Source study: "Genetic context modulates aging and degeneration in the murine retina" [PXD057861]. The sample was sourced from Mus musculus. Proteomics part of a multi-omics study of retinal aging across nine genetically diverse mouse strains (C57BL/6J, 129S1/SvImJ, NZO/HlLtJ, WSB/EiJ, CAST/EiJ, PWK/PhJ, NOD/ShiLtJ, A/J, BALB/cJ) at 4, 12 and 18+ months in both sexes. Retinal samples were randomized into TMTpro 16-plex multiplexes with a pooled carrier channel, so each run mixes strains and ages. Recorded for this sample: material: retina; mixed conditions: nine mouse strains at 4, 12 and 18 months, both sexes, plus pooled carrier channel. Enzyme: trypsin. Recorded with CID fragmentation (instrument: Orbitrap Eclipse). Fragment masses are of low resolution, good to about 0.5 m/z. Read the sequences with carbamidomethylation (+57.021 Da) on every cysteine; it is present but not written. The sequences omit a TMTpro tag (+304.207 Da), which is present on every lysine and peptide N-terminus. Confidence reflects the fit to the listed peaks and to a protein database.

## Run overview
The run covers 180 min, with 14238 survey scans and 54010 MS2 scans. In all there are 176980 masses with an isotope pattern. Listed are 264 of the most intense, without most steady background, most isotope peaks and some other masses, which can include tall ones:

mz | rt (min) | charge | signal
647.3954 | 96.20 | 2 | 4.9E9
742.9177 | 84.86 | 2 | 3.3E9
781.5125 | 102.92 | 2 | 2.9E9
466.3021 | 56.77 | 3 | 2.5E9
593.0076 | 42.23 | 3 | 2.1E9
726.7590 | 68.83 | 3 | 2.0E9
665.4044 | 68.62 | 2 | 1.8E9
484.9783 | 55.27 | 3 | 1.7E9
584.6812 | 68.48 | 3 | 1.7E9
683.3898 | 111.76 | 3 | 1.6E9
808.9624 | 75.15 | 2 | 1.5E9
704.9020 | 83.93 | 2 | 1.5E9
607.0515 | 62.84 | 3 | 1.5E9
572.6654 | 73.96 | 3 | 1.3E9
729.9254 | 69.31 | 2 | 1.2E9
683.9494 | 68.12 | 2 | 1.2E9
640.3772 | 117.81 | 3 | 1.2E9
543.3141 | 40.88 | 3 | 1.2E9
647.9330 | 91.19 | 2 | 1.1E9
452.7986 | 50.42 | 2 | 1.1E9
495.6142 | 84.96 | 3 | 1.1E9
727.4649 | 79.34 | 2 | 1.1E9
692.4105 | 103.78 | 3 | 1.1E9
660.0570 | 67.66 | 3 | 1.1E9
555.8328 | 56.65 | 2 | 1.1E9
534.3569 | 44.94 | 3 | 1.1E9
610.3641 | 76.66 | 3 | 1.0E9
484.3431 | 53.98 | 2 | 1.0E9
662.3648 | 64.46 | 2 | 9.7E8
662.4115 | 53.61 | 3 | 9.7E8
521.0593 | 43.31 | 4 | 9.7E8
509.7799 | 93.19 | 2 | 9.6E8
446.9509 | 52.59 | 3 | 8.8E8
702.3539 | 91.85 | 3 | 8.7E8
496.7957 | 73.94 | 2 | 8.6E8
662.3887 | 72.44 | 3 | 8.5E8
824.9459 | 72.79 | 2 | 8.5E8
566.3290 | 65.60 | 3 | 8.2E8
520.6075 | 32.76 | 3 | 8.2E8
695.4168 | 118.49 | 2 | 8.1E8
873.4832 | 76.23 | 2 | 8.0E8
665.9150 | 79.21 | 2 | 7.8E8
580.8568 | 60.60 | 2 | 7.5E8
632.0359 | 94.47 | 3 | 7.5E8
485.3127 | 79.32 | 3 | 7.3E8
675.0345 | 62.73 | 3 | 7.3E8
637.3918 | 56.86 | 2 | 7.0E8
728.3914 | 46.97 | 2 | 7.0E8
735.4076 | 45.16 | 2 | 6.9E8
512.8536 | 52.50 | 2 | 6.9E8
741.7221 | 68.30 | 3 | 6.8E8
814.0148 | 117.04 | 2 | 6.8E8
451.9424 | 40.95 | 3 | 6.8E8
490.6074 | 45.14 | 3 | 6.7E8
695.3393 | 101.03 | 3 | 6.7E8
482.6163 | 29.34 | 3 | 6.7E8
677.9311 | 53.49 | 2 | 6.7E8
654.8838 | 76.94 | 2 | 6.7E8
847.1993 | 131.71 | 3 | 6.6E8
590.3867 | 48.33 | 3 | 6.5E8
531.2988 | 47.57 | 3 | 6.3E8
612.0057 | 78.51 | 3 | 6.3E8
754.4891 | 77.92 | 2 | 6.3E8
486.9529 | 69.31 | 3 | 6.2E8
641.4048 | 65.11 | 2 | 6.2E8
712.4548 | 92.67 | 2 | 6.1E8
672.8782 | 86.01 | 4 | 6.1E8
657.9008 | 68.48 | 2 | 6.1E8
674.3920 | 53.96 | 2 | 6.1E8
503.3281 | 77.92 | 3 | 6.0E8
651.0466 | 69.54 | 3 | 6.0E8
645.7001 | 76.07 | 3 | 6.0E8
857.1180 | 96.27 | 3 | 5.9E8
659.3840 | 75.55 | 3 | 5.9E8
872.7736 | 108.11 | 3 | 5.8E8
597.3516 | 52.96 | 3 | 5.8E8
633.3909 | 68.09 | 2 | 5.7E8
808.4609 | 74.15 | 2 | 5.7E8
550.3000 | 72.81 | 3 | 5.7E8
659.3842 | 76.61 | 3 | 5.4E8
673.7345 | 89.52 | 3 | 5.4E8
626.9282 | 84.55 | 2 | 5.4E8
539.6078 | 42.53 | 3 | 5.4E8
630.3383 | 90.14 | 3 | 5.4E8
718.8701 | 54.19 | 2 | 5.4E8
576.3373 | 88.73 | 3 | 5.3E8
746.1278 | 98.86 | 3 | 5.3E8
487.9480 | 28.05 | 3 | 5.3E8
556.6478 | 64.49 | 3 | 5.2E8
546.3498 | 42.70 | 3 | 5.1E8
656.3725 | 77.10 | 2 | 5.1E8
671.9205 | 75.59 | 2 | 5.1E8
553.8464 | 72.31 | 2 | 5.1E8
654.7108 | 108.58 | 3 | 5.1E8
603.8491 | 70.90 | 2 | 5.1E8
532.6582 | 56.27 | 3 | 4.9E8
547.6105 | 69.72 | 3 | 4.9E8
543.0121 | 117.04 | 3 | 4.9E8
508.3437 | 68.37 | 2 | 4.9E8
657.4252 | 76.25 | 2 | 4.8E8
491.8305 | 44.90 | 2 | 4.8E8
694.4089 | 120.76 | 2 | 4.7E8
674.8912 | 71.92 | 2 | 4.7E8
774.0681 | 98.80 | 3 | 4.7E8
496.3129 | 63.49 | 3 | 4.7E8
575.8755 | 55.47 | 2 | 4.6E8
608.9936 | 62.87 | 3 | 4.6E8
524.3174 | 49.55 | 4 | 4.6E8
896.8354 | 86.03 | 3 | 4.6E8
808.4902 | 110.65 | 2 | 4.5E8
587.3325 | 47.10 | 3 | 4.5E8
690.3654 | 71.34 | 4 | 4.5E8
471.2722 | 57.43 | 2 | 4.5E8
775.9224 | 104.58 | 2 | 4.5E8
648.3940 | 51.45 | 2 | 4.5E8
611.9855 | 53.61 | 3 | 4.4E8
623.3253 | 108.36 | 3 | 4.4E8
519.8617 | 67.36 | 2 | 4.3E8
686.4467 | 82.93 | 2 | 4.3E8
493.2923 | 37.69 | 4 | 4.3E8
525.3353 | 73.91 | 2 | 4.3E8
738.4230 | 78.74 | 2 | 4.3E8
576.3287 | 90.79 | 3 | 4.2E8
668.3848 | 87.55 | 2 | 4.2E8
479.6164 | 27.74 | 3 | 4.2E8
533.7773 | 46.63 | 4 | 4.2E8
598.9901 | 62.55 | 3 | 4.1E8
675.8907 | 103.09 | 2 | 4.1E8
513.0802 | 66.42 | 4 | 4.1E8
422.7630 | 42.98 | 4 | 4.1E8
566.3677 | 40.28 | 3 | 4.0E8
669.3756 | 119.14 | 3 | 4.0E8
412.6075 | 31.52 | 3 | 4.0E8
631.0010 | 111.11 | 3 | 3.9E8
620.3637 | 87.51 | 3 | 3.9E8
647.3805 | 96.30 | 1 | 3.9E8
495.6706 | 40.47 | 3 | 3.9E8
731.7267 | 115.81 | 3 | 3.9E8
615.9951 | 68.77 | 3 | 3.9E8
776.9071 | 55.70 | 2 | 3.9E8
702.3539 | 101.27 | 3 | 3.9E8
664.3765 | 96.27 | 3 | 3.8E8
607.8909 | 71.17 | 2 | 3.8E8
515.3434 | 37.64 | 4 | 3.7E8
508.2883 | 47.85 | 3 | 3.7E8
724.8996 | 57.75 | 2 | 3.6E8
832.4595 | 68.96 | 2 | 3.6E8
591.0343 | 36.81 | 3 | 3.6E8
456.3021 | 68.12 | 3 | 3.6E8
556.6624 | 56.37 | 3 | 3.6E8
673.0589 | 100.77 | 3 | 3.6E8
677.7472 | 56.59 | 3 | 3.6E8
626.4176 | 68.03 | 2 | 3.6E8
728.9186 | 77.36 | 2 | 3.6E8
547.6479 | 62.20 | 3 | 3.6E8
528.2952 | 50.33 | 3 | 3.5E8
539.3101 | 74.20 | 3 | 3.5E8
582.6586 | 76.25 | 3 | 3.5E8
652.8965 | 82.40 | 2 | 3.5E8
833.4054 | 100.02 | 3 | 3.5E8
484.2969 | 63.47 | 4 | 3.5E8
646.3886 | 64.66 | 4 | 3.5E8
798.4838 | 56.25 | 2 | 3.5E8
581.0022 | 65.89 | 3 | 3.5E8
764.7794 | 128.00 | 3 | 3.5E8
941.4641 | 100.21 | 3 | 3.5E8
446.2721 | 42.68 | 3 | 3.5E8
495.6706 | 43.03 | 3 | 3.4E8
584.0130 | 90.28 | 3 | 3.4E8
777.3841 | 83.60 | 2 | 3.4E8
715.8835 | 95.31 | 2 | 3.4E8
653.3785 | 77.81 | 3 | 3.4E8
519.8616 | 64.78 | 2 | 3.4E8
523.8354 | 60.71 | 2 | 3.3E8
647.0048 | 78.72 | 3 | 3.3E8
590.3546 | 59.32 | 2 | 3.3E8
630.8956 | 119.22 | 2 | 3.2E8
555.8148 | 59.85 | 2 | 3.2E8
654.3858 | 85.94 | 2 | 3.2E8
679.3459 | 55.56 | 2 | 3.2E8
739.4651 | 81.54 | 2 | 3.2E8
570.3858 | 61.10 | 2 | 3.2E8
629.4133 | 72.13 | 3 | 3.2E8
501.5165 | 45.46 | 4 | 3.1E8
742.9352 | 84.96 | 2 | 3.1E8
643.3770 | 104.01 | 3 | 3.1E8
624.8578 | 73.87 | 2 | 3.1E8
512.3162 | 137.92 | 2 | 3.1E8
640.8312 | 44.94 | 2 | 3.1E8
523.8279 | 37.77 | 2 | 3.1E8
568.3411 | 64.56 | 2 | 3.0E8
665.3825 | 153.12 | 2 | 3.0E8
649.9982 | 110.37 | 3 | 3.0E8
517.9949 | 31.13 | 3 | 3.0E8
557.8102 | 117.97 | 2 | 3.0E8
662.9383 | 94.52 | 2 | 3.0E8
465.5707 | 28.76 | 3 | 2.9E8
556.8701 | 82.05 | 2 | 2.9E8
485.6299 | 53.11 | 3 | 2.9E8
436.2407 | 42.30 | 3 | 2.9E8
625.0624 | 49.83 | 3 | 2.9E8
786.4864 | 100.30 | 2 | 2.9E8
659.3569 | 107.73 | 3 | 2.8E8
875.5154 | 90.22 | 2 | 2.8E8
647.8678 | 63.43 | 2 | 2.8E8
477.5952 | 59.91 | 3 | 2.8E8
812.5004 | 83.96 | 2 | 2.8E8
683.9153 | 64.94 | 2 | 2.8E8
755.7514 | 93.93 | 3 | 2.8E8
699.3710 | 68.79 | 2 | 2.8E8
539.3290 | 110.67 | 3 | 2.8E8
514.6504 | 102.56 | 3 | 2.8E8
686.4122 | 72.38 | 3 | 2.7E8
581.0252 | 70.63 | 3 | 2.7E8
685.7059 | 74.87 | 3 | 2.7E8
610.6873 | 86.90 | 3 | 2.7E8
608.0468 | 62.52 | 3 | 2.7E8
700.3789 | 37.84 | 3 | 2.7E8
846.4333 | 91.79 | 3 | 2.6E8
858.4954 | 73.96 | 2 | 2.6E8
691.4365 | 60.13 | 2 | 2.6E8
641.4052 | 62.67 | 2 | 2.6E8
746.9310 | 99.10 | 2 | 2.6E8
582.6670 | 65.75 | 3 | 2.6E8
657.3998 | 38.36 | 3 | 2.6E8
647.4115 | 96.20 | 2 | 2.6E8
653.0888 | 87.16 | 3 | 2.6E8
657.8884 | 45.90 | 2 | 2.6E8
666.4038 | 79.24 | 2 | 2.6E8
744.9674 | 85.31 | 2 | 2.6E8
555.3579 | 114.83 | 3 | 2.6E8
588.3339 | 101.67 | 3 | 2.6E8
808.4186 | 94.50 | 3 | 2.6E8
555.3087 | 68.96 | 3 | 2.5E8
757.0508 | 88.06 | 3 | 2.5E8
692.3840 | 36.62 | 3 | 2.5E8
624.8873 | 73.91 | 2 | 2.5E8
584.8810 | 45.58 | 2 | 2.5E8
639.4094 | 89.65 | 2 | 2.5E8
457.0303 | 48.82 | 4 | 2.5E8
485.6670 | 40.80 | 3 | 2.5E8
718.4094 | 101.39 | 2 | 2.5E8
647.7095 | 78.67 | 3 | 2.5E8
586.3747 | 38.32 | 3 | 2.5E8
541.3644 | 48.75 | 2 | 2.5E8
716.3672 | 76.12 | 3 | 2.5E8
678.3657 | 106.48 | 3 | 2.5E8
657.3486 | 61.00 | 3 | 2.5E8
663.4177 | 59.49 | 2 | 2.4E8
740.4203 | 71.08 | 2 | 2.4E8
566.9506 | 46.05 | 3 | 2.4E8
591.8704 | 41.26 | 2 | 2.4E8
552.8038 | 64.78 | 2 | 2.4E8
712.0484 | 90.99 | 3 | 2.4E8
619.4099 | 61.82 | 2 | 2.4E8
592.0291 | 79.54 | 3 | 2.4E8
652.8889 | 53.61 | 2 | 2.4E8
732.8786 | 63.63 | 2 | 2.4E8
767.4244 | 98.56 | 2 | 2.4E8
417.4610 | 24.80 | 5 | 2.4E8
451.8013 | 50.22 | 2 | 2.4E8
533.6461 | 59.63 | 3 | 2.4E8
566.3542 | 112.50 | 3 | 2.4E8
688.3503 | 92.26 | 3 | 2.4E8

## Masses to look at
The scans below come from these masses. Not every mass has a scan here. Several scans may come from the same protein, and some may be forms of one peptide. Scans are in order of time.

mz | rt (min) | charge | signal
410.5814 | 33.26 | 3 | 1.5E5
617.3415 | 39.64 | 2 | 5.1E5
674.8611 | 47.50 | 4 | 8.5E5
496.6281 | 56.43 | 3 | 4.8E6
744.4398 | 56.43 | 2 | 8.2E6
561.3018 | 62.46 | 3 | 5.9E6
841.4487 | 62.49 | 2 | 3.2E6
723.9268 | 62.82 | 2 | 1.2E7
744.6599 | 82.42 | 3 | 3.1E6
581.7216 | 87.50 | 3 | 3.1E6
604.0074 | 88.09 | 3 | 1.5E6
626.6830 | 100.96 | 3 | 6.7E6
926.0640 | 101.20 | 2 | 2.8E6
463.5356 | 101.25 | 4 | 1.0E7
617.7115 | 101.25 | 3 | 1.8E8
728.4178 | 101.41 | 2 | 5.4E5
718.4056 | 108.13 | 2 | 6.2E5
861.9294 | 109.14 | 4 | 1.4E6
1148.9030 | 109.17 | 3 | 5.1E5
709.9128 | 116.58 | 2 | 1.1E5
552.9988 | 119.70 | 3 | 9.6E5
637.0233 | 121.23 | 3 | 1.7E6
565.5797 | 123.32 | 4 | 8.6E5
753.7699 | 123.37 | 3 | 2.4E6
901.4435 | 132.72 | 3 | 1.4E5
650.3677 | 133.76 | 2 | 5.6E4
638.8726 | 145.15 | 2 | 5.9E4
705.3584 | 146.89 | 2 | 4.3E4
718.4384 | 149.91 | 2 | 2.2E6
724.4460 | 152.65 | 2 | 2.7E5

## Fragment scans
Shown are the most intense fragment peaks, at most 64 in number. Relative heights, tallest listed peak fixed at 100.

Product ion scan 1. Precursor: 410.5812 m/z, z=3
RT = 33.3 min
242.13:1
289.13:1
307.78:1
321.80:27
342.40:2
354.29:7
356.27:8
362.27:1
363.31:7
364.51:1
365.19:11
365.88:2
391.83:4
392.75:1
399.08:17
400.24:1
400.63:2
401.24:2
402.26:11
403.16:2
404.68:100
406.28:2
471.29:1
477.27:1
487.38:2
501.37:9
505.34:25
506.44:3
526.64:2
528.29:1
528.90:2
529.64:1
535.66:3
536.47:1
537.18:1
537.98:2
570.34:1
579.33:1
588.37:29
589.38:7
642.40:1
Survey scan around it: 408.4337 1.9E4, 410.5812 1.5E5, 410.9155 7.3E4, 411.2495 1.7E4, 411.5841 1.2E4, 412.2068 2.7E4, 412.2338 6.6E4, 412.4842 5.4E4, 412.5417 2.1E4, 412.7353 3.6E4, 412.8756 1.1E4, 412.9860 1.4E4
Fragment assignments: {"p-H2O+++": 404.68, "y5": 588.37, "b3++": 321.80, "b2": 505.34, "b4++": 365.19, "y3": 402.26, "y4": 501.37, "b4-H2O++": 356.27, "y6++": 363.31, "y6-H2O++": 354.29, "y5 M+1": 589.38, "b2 M+1": 506.44, "b1": 406.28, "y3 M+1": 403.16}
Proposed peptide: TVHSVINR [weak, 50%] or TVHSVLNR [weak, 50%]
Source protein: Polypeptide N-acetylgalactosaminyltransferase 1 (Galnt1, O08912) (or a close relative)

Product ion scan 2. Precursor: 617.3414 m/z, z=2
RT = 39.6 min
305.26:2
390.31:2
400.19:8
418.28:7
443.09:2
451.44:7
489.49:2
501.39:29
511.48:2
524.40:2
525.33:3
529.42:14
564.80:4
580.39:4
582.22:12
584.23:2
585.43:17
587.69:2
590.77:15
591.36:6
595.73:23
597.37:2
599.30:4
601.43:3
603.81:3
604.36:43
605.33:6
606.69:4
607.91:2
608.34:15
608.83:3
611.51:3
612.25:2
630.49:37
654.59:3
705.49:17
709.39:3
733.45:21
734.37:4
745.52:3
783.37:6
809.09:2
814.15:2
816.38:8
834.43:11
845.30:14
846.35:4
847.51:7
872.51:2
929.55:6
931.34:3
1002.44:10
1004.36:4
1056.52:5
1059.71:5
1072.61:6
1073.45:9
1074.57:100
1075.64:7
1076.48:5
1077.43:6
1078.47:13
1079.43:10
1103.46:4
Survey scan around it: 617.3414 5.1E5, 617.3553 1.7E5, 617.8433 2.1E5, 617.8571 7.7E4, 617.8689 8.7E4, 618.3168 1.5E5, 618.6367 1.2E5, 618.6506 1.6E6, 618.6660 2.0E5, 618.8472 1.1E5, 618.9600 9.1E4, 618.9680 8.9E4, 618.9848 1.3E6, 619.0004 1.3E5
Fragment assignments: {"b3": 604.36, "y5": 630.49, "y4": 501.39, "b4": 733.45, "p-H2O++": 608.34, "y7": 816.38, "b1": 418.28, "b3 M+1": 605.33, "b7": 1059.71, "b4 M+1": 734.37, "a1": 390.31, "b2": 489.49}
Proposed peptide: LADEPTQR [very strong, 98%]
Source protein: Anoctamin-2 (Ano2, Q8CFW1)

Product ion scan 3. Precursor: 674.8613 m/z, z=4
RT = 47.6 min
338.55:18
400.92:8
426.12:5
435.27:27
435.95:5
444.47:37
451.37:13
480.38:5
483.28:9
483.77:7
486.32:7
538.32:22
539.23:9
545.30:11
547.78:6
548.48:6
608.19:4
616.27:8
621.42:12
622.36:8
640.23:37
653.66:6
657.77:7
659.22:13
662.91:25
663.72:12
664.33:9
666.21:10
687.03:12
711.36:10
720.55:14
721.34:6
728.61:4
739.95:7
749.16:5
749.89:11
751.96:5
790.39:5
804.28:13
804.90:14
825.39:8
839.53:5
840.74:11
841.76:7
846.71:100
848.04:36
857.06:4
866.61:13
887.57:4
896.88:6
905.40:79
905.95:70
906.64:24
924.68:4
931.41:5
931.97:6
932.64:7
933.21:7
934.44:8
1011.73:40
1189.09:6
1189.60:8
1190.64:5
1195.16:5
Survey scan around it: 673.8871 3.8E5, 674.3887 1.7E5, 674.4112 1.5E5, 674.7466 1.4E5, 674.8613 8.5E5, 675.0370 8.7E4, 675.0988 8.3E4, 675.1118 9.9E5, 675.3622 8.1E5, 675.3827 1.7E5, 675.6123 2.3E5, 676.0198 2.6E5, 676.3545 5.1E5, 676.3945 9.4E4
Fragment assignments: {"b11++": 905.40, "b13++": 1011.73, "y5++": 444.47, "b10++": 848.04, "b6++": 662.91, "y2": 538.32, "y3++": 338.55, "b14+++": 720.55, "b9++": 804.90, "y13++": 866.61, "y1": 451.37, "y10++": 687.03, "y7++": 545.30, "b7++": 711.36, "y2 M+1": 539.23, "b3++": 483.28, "b8++": 739.95, "y4": 790.39, "y5": 887.57}
Proposed peptide: LKDETEPGESDPDHSK [very strong, 99%]
Source protein: Anoctamin-2 (Ano2, Q8CFW1)

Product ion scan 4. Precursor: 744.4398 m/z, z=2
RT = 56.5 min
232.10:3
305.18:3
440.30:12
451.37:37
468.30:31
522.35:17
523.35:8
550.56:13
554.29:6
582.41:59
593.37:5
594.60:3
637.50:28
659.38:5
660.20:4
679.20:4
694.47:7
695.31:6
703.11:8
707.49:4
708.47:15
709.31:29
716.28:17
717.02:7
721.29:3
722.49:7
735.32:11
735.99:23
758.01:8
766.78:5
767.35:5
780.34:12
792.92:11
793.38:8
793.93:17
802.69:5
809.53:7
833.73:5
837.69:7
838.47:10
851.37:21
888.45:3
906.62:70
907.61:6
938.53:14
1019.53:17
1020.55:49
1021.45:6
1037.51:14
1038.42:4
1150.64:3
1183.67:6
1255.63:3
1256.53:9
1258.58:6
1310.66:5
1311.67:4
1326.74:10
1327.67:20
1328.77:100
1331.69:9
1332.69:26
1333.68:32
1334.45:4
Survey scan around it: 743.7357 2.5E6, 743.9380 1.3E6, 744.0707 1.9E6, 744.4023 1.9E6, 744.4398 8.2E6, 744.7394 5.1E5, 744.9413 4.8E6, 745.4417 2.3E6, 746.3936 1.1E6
Fragment assignments: {"y6": 906.62, "b2": 582.41, "y7": 1020.55, "y1": 451.37, "b1": 468.30, "y3": 637.50, "b5": 851.37, "b7-H2O": 1019.53, "y4": 708.47, "b7": 1037.51, "b6": 938.53, "y2": 550.56, "a1": 440.30, "b4": 780.34, "p-H2O++": 735.32, "y5": 809.53, "y6 M+1": 907.61, "y7 M+1": 1021.45, "a2": 554.29, "b7 M+1": 1038.42, "y6-H2O": 888.45}
Proposed peptide: YNPTASVK [very strong, 99%]
Source protein: Hexokinase-1 (Hk1, P17710)

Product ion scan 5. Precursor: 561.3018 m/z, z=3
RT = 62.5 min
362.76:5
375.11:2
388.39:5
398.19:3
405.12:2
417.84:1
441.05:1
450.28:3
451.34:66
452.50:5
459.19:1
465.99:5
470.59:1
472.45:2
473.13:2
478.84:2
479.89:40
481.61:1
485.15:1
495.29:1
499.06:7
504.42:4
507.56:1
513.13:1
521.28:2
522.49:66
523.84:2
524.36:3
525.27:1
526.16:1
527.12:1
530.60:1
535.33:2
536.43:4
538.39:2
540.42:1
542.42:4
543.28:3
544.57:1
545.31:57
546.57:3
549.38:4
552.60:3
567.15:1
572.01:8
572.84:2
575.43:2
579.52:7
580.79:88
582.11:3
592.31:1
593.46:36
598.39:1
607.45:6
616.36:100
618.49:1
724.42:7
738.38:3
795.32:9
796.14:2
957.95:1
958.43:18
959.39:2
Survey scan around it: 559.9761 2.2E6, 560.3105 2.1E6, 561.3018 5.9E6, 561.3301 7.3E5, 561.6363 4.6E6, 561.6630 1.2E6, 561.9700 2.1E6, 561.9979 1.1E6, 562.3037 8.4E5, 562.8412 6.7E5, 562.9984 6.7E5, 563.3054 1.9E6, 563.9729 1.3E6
Fragment assignments: {"b9++": 616.36, "b8++": 580.79, "y1": 451.34, "y2": 522.49, "b7++": 545.31, "b6++": 479.89, "y3": 593.46, "b6": 958.43, "b5": 795.32, "y4": 724.42, "y1 M+1": 452.50, "y4++": 362.76, "y2-H2O": 504.42, "b4": 738.38, "b5++": 398.19, "y7++": 538.39, "y3-H2O": 575.43, "b5 M+1": 796.14, "b6 M+1": 959.39}
Proposed peptide: NSTMGYMAAK [very strong, 99%]
Source protein: Heat shock protein HSP 90-alpha (Hsp90aa1, P07901)

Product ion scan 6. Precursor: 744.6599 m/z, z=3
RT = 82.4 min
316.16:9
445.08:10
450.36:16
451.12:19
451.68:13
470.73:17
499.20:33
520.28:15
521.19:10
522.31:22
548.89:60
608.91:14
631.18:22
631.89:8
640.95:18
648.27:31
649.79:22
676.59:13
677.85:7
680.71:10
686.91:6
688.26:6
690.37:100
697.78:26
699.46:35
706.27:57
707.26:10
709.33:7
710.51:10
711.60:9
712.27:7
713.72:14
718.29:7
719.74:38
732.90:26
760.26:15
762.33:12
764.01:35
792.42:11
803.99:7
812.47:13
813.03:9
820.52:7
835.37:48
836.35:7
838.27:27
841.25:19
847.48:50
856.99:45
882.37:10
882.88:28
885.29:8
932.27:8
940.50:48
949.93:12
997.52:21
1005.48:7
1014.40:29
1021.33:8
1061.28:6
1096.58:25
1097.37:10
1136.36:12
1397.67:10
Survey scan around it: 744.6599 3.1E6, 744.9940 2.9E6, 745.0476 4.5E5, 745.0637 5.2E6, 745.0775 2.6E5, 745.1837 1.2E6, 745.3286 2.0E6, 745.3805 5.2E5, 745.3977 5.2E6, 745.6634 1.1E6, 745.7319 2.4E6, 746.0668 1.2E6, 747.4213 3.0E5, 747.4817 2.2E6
Fragment assignments: {"b10-H2O++": 690.37, "b7++": 548.89, "y7": 706.27, "b5": 940.50, "y8": 835.37, "b13++": 856.99, "b10++": 699.46, "b11++": 764.01, "b16++": 1014.40, "b7": 1096.58, "b9++": 649.79, "y6-H2O": 631.18, "b6": 997.52, "b9-H2O++": 640.95, "b5++": 470.73, "y5": 520.28, "b15++": 949.93, "y11": 1136.36, "b12++": 792.42, "b10": 1397.67, "y7 M+1": 707.26, "y3-H2O": 316.16, "b14++": 885.29, "y10": 1021.33, "y8 M+1": 836.35, "b16-H2O++": 1005.48, "b3": 712.27, "y7-H2O": 688.26}
Proposed peptide: DYEEVGVDSVEGEGEEEG [very strong, 99%]
Source protein: Tubulin alpha-1B chain (Tuba1b, P05213) (or a close relative)

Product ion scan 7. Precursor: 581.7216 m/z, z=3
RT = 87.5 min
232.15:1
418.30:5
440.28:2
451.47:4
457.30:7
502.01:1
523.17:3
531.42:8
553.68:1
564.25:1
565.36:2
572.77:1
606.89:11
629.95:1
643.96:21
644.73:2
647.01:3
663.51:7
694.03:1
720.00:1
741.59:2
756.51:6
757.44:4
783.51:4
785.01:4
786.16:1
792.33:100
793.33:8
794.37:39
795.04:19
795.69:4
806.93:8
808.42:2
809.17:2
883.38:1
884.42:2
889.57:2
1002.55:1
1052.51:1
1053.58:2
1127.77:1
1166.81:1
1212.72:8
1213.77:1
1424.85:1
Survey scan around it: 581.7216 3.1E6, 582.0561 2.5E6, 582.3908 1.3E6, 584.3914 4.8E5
Fragment assignments: {"b6++": 643.96, "y8++": 606.89, "b2": 531.42, "y8": 1212.72, "y9++": 663.51, "y4": 457.30, "b8++": 756.51, "b1": 418.30, "b9++": 785.01, "b4": 741.59, "y5": 889.57, "y8 M+1": 1213.77}
Proposed peptide: LLPLIKPQGR [very strong, 99%]
Source protein: Carbonyl reductase [NADPH] 1 (Cbr1, P48758)

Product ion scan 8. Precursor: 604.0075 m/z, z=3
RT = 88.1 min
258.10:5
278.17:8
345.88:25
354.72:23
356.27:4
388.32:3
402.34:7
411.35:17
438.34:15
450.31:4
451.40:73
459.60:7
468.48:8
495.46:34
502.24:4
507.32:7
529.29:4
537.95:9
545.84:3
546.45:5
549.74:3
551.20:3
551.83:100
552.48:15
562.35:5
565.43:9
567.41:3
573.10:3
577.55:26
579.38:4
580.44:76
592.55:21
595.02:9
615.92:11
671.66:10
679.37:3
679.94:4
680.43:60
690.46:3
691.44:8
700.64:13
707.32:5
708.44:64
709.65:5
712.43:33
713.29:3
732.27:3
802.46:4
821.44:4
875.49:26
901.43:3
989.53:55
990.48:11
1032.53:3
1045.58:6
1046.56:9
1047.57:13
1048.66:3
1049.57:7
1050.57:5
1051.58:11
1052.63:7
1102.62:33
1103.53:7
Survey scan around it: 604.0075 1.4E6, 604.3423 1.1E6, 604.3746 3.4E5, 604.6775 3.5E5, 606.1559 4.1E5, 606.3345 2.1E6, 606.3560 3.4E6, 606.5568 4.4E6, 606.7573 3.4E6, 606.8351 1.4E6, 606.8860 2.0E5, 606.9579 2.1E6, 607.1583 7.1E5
Fragment assignments: {"b6++": 551.83, "y2": 580.44, "y1": 451.40, "y3": 708.44, "b8++": 680.43, "b5": 989.53, "b5++": 495.46, "b6": 1102.62, "b3": 712.43, "b4": 875.49, "y3++": 354.72, "y4++": 411.35, "b4++": 438.34, "b5 M+1": 990.48, "b7++": 615.92, "b8-H2O++": 671.66, "y3-NH3": 691.44, "y5++": 468.48, "b6 M+1": 1103.53, "y2-H2O": 562.35, "y4": 821.44, "y6++": 549.74, "y3-H2O": 690.46, "b3 M+1": 713.29}
Proposed peptide: MYLYNIQEK [very strong, 99%]
Source protein: Anoctamin-2 (Ano2, Q8CFW1)

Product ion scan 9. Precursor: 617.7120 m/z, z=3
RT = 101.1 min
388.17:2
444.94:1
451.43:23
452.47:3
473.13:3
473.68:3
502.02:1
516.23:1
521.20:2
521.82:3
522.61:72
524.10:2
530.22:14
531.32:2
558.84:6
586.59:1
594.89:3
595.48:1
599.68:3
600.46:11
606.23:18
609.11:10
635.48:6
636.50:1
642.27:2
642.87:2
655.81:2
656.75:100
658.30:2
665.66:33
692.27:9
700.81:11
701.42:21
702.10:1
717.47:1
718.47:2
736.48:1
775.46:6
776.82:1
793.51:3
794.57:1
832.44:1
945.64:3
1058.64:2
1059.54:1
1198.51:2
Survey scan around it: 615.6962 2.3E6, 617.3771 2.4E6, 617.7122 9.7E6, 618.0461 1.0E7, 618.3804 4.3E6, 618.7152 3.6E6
Fragment assignments: {"b10-H2O++": 656.75, "y2": 522.61, "b10++": 665.66, "y1": 451.43, "b7++": 530.22, "b11++": 700.81, "b9++": 609.11, "b11-H2O++": 692.27, "y3": 635.48, "y1 M+1": 452.47, "y5": 793.51, "b6": 945.64, "b7": 1058.64, "b7 M+1": 1059.54, "y3 M+1": 636.50, "y5 M+1": 794.57}
Proposed peptide: ADLINNLGTIAK [very strong, 99%]
Source protein: Heat shock protein HSP 90-alpha (Hsp90aa1, P07901) (or a close relative)

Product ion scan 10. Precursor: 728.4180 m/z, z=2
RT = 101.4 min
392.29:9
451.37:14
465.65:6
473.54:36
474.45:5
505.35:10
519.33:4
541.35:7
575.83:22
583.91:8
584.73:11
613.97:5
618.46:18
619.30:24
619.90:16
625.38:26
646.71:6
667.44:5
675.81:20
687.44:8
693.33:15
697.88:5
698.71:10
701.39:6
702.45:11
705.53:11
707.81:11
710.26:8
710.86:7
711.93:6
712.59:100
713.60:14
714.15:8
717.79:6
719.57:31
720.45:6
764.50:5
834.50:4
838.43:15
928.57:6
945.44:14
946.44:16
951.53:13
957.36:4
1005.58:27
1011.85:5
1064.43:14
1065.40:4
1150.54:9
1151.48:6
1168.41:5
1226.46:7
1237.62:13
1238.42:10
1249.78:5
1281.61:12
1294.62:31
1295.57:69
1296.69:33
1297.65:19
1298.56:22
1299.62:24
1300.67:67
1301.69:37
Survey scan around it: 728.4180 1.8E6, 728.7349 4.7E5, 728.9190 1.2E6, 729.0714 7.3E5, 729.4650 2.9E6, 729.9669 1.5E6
Fragment assignments: {"p-H2O++": 719.57, "b6": 1005.58, "b3": 618.46, "y6": 838.43, "y3": 451.37, "y7": 951.53, "b8": 1281.61, "b4": 705.53, "b2": 505.35, "b7-H2O": 1150.54, "b1": 392.29, "b4-H2O": 687.44, "b7-H2O M+1": 1151.48}
Proposed peptide: SLISWNYLR [strong, 90%]
Source protein: Microtubule-actin cross-linking factor 1, isoforms 1/2/3/4 (Macf1, Q9QXZ0)

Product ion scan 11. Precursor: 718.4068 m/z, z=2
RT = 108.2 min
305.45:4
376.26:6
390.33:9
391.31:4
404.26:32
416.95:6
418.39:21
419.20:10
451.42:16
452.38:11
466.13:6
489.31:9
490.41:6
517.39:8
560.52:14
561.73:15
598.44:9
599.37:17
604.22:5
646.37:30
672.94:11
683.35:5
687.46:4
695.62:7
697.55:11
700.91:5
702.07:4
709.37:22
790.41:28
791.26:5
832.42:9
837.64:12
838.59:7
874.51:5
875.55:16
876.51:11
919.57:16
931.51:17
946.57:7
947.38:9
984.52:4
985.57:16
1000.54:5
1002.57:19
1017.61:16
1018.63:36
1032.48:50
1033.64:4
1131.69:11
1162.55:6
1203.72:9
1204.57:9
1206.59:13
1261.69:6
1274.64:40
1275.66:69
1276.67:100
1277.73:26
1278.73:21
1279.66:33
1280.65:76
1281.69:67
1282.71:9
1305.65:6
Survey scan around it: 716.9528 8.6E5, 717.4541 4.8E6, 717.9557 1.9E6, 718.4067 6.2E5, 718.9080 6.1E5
Fragment assignments: {"y8": 1032.48, "b1": 404.26, "b3": 646.37, "y6": 790.41, "p-H2O++": 709.37, "b6": 1002.57, "b5": 931.51, "y7": 919.57, "b4": 832.42, "a2": 489.31, "b2": 517.39, "a1": 376.26, "b7": 1162.55, "b8": 1261.69, "y6 M+1": 791.26, "y5": 604.22, "y8 M+1": 1033.64, "b6-H2O": 984.52}
Proposed peptide: VLEWVACVR [very strong, 99%]
Source protein: Prolyl endopeptidase (Prep, Q9QUR6)

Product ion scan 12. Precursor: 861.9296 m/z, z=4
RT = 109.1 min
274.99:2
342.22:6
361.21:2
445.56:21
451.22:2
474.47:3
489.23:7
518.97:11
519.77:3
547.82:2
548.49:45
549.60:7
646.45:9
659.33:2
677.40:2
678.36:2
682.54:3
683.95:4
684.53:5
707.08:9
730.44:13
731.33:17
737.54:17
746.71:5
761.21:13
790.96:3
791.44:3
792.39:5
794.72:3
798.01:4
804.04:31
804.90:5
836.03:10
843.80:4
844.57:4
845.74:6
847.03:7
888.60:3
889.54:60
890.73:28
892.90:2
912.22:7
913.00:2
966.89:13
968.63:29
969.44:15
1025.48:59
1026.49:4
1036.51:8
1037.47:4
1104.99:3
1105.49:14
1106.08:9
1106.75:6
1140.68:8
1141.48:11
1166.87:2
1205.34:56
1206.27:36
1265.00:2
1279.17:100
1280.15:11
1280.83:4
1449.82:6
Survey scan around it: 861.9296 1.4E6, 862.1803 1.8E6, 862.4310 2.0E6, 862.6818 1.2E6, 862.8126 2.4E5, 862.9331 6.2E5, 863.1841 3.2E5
Fragment assignments: {"y5": 889.54, "b15++": 1025.48, "b18++": 1205.34, "y2": 548.49, "b14++ or y14-H2O++": 968.63, "y5 M+1": 890.73, "y5++": 445.56, "b10-H2O++": 737.54, "b16++": 1105.49, "y6++": 518.97, "y6": 1036.51, "b13++": 912.22, "y2 M+1": 549.60, "b5++": 489.23, "y4": 792.39, "y6 M+1": 1037.47, "b9++": 682.54, "y1": 451.22, "y3": 677.40}
Proposed peptide: LCYHVLGTDQSEDILCAEFPDEPK [very strong, 99%]
Source protein: Prolyl endopeptidase (Prep, Q9QUR6)

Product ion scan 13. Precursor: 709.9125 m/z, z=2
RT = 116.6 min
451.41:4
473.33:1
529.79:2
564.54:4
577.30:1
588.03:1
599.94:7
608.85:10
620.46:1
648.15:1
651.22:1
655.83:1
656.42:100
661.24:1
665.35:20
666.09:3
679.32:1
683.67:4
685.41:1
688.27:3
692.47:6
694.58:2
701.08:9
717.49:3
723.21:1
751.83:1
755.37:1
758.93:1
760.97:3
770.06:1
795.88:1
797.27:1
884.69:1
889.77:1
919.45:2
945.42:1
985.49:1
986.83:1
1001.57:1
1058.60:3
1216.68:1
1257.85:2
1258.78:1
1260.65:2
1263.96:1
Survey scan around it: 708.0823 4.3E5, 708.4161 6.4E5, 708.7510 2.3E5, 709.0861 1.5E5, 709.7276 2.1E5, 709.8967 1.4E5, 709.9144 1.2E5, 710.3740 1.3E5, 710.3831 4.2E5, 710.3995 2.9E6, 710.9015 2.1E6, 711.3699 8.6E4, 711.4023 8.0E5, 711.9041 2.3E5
Fragment assignments: {"p-H2O++": 701.08, "b4": 717.49, "b7": 1058.60}
Proposed peptide: ADLINNLGTIA [strong, 90%]
Source protein: Heat shock protein HSP 90-alpha (Hsp90aa1, P07901) (or a close relative)

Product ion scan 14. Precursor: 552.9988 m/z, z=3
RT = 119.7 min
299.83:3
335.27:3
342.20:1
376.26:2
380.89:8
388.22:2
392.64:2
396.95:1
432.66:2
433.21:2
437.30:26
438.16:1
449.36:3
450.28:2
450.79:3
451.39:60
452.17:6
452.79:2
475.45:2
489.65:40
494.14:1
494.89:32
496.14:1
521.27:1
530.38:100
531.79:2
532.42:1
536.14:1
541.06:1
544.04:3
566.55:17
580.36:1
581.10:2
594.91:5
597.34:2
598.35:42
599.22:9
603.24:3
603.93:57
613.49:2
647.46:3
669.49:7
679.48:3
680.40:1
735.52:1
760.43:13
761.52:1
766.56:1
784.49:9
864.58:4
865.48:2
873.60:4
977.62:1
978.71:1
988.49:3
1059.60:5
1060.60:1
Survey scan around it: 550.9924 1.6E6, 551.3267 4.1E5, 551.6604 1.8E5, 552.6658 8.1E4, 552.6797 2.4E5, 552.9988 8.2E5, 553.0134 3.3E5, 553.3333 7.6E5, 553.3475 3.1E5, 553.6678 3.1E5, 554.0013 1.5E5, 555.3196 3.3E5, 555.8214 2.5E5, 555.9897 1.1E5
Fragment assignments: {"b8++": 530.38, "y1": 451.39, "b9++": 603.93, "y2": 598.35, "b7++": 494.89, "b6++": 437.30, "b5": 760.43, "y4": 784.49, "y2 M+1": 599.22, "b5++": 380.89, "y3": 669.49, "b8": 1059.60, "b9-H2O++": 594.91, "b6": 873.60, "b7": 988.49, "y2++": 299.83, "b4": 647.46, "y3++": 335.27, "y5++": 449.36, "b1": 376.26, "b5 M+1": 761.52, "b8 M+1": 1060.60}
Proposed peptide: AVGDLLDAFK [very strong, 99%]
Source protein: Eukaryotic translation initiation factor 4 gamma 1 (Eif4g1, Q6NZJ6)

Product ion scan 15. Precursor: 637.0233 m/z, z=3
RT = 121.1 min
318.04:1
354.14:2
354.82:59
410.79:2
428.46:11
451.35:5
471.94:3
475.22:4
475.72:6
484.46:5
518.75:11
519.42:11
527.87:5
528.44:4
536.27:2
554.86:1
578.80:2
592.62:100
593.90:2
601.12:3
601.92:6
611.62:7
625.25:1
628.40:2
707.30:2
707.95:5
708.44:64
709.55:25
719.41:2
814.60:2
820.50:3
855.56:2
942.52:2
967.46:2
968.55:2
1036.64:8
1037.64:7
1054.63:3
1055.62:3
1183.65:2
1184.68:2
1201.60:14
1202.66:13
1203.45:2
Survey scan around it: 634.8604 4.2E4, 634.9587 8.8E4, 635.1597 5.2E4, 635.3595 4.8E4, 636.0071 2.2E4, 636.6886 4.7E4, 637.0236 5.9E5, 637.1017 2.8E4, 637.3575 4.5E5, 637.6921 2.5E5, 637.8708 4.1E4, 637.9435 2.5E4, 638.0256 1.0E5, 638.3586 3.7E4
Fragment assignments: {"b8-H2O++": 592.62, "y3": 708.44, "y3++": 354.82, "y3 M+1": 709.55, "b8": 1201.60, "b8 M+1": 1202.66, "y4++": 428.46, "b7-H2O++": 518.75, "b7-H2O": 1036.64, "b7++": 527.87, "b6++": 484.46, "y1": 451.35, "b6-H2O++": 475.22, "b7": 1054.63, "b5": 820.50, "y5++": 471.94, "y4": 855.56, "b6": 967.46, "y5": 942.52}
Proposed peptide: PLGFTFSFPCK [very strong, 99%]
Source protein: Hexokinase-1 (Hk1, P17710) (or a close relative)

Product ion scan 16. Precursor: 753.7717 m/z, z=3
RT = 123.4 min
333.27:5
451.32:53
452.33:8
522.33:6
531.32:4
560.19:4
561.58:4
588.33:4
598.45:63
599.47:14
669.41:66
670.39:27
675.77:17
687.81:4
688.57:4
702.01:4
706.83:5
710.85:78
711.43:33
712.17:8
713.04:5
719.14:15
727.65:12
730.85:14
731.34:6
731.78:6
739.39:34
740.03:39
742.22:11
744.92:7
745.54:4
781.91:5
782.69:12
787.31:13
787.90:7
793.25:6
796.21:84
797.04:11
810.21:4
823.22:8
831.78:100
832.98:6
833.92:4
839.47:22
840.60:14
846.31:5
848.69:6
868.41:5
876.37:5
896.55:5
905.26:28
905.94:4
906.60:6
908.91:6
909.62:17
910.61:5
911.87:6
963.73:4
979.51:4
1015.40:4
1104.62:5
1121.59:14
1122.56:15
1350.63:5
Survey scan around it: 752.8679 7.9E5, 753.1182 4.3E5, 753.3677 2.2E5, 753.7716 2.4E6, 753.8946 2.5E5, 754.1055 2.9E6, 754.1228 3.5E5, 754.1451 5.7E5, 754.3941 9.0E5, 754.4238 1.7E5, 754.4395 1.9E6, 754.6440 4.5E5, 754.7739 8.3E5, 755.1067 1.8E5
Fragment assignments: {"b14++": 831.78, "b13++": 796.21, "b11++": 710.85, "y3": 669.41, "y2": 598.45, "y1": 451.32, "b12++": 739.39, "b15++": 905.26, "y3 M+1": 670.39, "y5 or y13++": 839.47, "y10++ or b10++": 675.77, "b6": 909.62, "b12-H2O++ or b12-NH3++": 730.85, "b8": 1121.59, "y2 M+1": 599.47, "y4": 782.69, "y1 M+1": 452.33, "y10": 1350.63, "b11-H2O++": 702.01}
Proposed peptide: YGGLDVLVNNAGIAFK [very strong, 99%]
Source protein: Carbonyl reductase [NADPH] 1 (Cbr1, P48758)

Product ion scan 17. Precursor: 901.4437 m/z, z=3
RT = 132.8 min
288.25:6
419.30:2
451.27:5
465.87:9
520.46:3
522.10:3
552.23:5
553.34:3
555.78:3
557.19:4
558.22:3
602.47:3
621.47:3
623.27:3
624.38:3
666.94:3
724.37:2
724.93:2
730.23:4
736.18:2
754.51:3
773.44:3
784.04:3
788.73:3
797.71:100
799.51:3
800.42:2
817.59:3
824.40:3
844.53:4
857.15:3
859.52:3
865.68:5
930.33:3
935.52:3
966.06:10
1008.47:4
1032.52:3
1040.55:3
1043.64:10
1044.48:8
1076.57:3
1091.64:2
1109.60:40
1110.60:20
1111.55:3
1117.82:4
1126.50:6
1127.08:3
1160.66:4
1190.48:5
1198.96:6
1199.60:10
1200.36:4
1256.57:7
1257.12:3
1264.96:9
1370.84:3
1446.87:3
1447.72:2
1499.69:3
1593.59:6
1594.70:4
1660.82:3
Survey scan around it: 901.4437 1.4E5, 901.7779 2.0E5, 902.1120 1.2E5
Fragment assignments: {"b11++": 797.71, "y9": 1109.60, "y9 M+1": 1110.60, "b14-H2O++": 966.06, "b7 or y17++": 1043.64, "b6++": 465.87, "b19++": 1264.96, "y10": 1256.57, "b17++": 1126.50, "y2": 288.25, "y3": 451.27, "y4": 552.23, "b15++": 1040.55, "b2": 520.46, "b10": 1446.87, "b5": 859.52, "y5": 623.27, "y6": 754.51, "y12": 1499.69, "b1": 419.30, "b10 M+1": 1447.72}
Proposed peptide: NTPIEALCENFPEEMATYLR [very strong, 99%]
Source protein: Casein kinase I isoform gamma-1 (Csnk1g1, Q8BTH8)

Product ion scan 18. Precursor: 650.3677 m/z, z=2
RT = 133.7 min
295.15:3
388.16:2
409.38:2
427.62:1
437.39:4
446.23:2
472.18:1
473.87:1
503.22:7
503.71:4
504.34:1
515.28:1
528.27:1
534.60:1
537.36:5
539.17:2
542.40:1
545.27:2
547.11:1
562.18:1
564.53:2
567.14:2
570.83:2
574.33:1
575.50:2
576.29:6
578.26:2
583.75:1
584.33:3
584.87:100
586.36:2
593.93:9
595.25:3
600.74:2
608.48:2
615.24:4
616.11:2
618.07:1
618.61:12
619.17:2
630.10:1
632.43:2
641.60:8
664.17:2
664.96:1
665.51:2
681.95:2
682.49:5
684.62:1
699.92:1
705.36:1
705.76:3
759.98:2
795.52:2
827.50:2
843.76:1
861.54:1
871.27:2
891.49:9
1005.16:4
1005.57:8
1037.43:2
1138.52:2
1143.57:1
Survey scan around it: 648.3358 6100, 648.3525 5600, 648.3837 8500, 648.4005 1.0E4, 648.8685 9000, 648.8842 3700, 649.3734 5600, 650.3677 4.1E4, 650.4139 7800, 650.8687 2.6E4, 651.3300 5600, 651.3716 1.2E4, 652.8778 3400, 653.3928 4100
Compared with scan 10, the neutral mass is about 156.10 Da lighter. Shared peaks include that scan's b3 and b6. Shifted by that mass: that scan's y3 to 295.15 (y2 here), y6 to 682.49 (y5 here).
Fragment assignments: {"b3": 618.61, "b5": 891.49, "b6": 1005.57, "y5": 682.49, "y2": 295.15, "y4": 595.25, "y5-H2O": 664.17}
Proposed peptide: SLISWNYL [very strong, 99%]
Source protein: Microtubule-actin cross-linking factor 1, isoforms 1/2/3/4 (Macf1, Q9QXZ0)

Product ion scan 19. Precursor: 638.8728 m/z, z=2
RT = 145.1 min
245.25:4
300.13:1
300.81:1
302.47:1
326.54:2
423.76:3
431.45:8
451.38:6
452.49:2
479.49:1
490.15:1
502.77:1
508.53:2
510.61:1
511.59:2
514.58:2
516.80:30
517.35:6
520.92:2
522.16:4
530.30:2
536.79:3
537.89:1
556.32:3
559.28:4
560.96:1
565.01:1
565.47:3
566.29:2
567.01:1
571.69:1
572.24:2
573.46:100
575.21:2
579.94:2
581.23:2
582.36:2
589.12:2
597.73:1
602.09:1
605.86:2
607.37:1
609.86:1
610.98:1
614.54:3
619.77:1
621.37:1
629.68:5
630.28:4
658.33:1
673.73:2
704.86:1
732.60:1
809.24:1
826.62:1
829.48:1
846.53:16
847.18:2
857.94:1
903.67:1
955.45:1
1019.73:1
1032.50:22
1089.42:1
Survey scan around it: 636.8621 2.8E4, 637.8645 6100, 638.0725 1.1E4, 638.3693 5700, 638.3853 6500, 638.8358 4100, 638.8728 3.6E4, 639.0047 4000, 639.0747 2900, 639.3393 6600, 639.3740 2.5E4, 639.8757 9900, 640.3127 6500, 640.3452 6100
Fragment assignments: {"b5": 1032.50, "b4": 846.53, "y3": 431.45, "y2": 245.25}
Proposed peptide: WQQVWLL [strong, 95%]
Source protein: Microtubule-actin cross-linking factor 1, isoforms 1/2/3/4 (Macf1, Q9QXZ0) (or a close relative)

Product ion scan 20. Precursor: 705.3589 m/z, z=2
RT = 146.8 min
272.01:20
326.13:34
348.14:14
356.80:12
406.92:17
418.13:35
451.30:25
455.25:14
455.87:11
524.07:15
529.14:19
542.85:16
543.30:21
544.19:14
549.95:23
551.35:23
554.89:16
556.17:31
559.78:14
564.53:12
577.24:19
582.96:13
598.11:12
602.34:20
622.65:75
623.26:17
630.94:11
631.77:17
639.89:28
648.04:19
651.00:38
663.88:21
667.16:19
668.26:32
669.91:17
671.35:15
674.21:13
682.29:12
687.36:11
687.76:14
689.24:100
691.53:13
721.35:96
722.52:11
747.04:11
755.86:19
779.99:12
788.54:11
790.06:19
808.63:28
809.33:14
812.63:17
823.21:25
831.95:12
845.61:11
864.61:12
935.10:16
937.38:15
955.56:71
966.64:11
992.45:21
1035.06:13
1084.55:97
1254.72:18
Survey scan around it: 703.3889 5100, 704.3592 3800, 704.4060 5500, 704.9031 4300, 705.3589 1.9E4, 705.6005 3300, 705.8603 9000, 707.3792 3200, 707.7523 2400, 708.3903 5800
Fragment assignments: {"y5": 689.24, "b7": 1084.55, "b4": 721.35, "b3": 622.65, "b6": 955.56, "b1": 418.13, "y2": 326.13, "b5": 808.63, "y8": 992.45, "y4": 602.34, "y3": 455.25, "b4 M+1": 722.52}
Proposed peptide: LFGVSFECF [very strong, 99%]
Source protein: mRNA (2'-O-methyladenosine-N(6)-)-methyltransferase (Pcif1, P59114)

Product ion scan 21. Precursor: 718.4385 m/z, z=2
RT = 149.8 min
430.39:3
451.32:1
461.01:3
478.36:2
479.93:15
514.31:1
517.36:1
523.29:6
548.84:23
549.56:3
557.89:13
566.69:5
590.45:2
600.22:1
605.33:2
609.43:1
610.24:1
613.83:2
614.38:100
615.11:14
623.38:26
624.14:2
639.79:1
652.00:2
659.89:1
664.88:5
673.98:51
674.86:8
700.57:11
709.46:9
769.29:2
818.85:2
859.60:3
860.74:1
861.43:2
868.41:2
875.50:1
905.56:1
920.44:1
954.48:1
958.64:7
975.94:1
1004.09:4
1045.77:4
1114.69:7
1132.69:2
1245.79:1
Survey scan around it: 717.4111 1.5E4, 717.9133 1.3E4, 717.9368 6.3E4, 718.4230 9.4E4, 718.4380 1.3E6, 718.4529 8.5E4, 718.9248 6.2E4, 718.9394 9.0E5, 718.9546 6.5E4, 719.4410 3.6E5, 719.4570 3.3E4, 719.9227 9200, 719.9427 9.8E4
Fragment assignments: {"p-H2O++": 709.46, "b8-H2O": 1114.69, "b6": 958.64, "b7": 1045.77, "b5": 859.60, "b8": 1132.69, "b5 M+1": 860.74}
Proposed peptide: LISQIVSSITA [strong, 90%]
Source protein: Tubulin alpha-1B chain (Tuba1b, P05213) (or a close relative)

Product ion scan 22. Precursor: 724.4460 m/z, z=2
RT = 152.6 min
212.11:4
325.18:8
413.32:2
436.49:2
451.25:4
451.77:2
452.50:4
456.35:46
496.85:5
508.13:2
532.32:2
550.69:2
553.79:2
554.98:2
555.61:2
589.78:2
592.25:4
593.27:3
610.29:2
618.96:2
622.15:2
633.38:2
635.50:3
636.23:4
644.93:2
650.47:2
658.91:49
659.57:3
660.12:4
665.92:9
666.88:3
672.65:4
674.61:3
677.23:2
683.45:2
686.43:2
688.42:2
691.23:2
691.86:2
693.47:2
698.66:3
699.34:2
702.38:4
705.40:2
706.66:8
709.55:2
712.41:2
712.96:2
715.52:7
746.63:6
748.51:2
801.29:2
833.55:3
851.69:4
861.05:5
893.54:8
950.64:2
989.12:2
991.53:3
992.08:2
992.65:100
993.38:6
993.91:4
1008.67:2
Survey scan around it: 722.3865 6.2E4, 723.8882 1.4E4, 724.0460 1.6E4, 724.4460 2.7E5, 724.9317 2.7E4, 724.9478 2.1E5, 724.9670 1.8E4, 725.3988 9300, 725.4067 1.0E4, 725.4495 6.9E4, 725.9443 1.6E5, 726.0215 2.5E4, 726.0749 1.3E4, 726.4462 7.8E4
Fragment assignments: {"b7": 992.65, "y4": 456.35, "b6": 893.54, "p-H2O++": 715.52, "b5": 746.63, "y6": 702.38, "b4": 633.38}
Proposed peptide: ASGLLFVPNIL [weak, 55%]
Source protein: Endonuclease G, mitochondrial (Endog, O08600), if the peptide is right

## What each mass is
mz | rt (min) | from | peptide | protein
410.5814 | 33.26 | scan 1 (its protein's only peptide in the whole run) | TVHSVINR (I or L uncertain) | Galnt1 (or a close relative) (rests on one peptide)
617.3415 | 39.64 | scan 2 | LADEPTQR | Ano2
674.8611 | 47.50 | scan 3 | LKDETEPGESDPDHSK | Ano2
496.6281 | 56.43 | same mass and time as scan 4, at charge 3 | YNPTASVK | Hk1
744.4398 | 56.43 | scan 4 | YNPTASVK | Hk1
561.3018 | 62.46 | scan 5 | NSTMGYMAAK | Hsp90aa1
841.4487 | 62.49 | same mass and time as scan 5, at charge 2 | NSTMGYMAAK | Hsp90aa1
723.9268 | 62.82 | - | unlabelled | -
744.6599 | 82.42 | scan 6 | DYEEVGVDSVEGEGEEEG | Tuba1b (or a close relative)
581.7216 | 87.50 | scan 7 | LLPLIKPQGR | Cbr1
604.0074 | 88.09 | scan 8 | MYLYNIQEK | Ano2
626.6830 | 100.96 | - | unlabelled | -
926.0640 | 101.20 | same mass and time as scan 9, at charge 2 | ADLINNLGTIAK | Hsp90aa1 (or a close relative)
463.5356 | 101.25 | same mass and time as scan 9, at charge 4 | ADLINNLGTIAK | Hsp90aa1 (or a close relative)
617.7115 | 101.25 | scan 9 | ADLINNLGTIAK | Hsp90aa1 (or a close relative)
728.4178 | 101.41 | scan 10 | SLISWNYLR | Macf1
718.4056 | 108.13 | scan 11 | VLEWVACVR | Prep
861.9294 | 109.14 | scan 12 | LCYHVLGTDQSEDILCAEFPDEPK | Prep
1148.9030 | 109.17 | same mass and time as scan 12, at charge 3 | LCYHVLGTDQSEDILCAEFPDEPK | Prep
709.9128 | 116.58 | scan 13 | ADLINNLGTIA | Hsp90aa1 (or a close relative)
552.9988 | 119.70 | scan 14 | AVGDLLDAFK | Eif4g1
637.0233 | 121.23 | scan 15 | PLGFTFSFPCK | Hk1 (or a close relative)
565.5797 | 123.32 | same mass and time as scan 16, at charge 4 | YGGLDVLVNNAGIAFK | Cbr1
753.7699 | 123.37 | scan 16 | YGGLDVLVNNAGIAFK | Cbr1
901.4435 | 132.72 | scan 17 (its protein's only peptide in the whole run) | NTPIEALCENFPEEMATYLR | Csnk1g1 (rests on one peptide)
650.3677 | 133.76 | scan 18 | SLISWNYL | Macf1
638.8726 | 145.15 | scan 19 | WQQVWLL | Macf1 (or a close relative)
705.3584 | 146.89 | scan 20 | LFGVSFECF | Pcif1
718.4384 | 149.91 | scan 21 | LISQIVSSITA | Tuba1b (or a close relative)
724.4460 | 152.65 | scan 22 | ASGLLFVPNIL (uncertain) | Endog, if the peptide is right

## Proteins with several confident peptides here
- Scans 2, 3 and 8: 3 peptides of Anoctamin-2 (Ano2, Q8CFW1). These scans cover residues 260-268, 708-723 and 958-965 of its 1002 residues.
- Scans 4 and 15: 2 peptides of Hexokinase-1 (Hk1, P17710). These scans cover residues 111-118 and 653-663 of its 974 residues. 1 of the peptides could also come from a close relative.
- Scans 5, 9 and 13: 3 peptides of Heat shock protein HSP 90-alpha (Hsp90aa1, P07901). These scans cover residues 101-112 and 623-632 of its 733 residues. 2 of the peptides could also come from a close relative.
- Scans 6 and 21: 2 peptides of Tubulin alpha-1B chain (Tuba1b, P05213). These scans cover residues 230-240 and 431-448 of its 451 residues. Each could also come from a close relative.
- Scans 7 and 16: 2 peptides of Carbonyl reductase [NADPH] 1 (Cbr1, P48758). These scans cover residues 81-96 and 125-134 of its 277 residues.
- Scans 10, 18 and 19: 3 peptides of Microtubule-actin cross-linking factor 1, isoforms 1/2/3/4 (Macf1, Q9QXZ0). These scans cover residues 956-964 and 6952-6958 of its 7354 residues. 1 of the peptides could also come from a close relative.
- Scans 11 and 12: 2 peptides of Prolyl endopeptidase (Prep, Q9QUR6). These scans cover residues 210-233 and 337-345 of its 710 residues.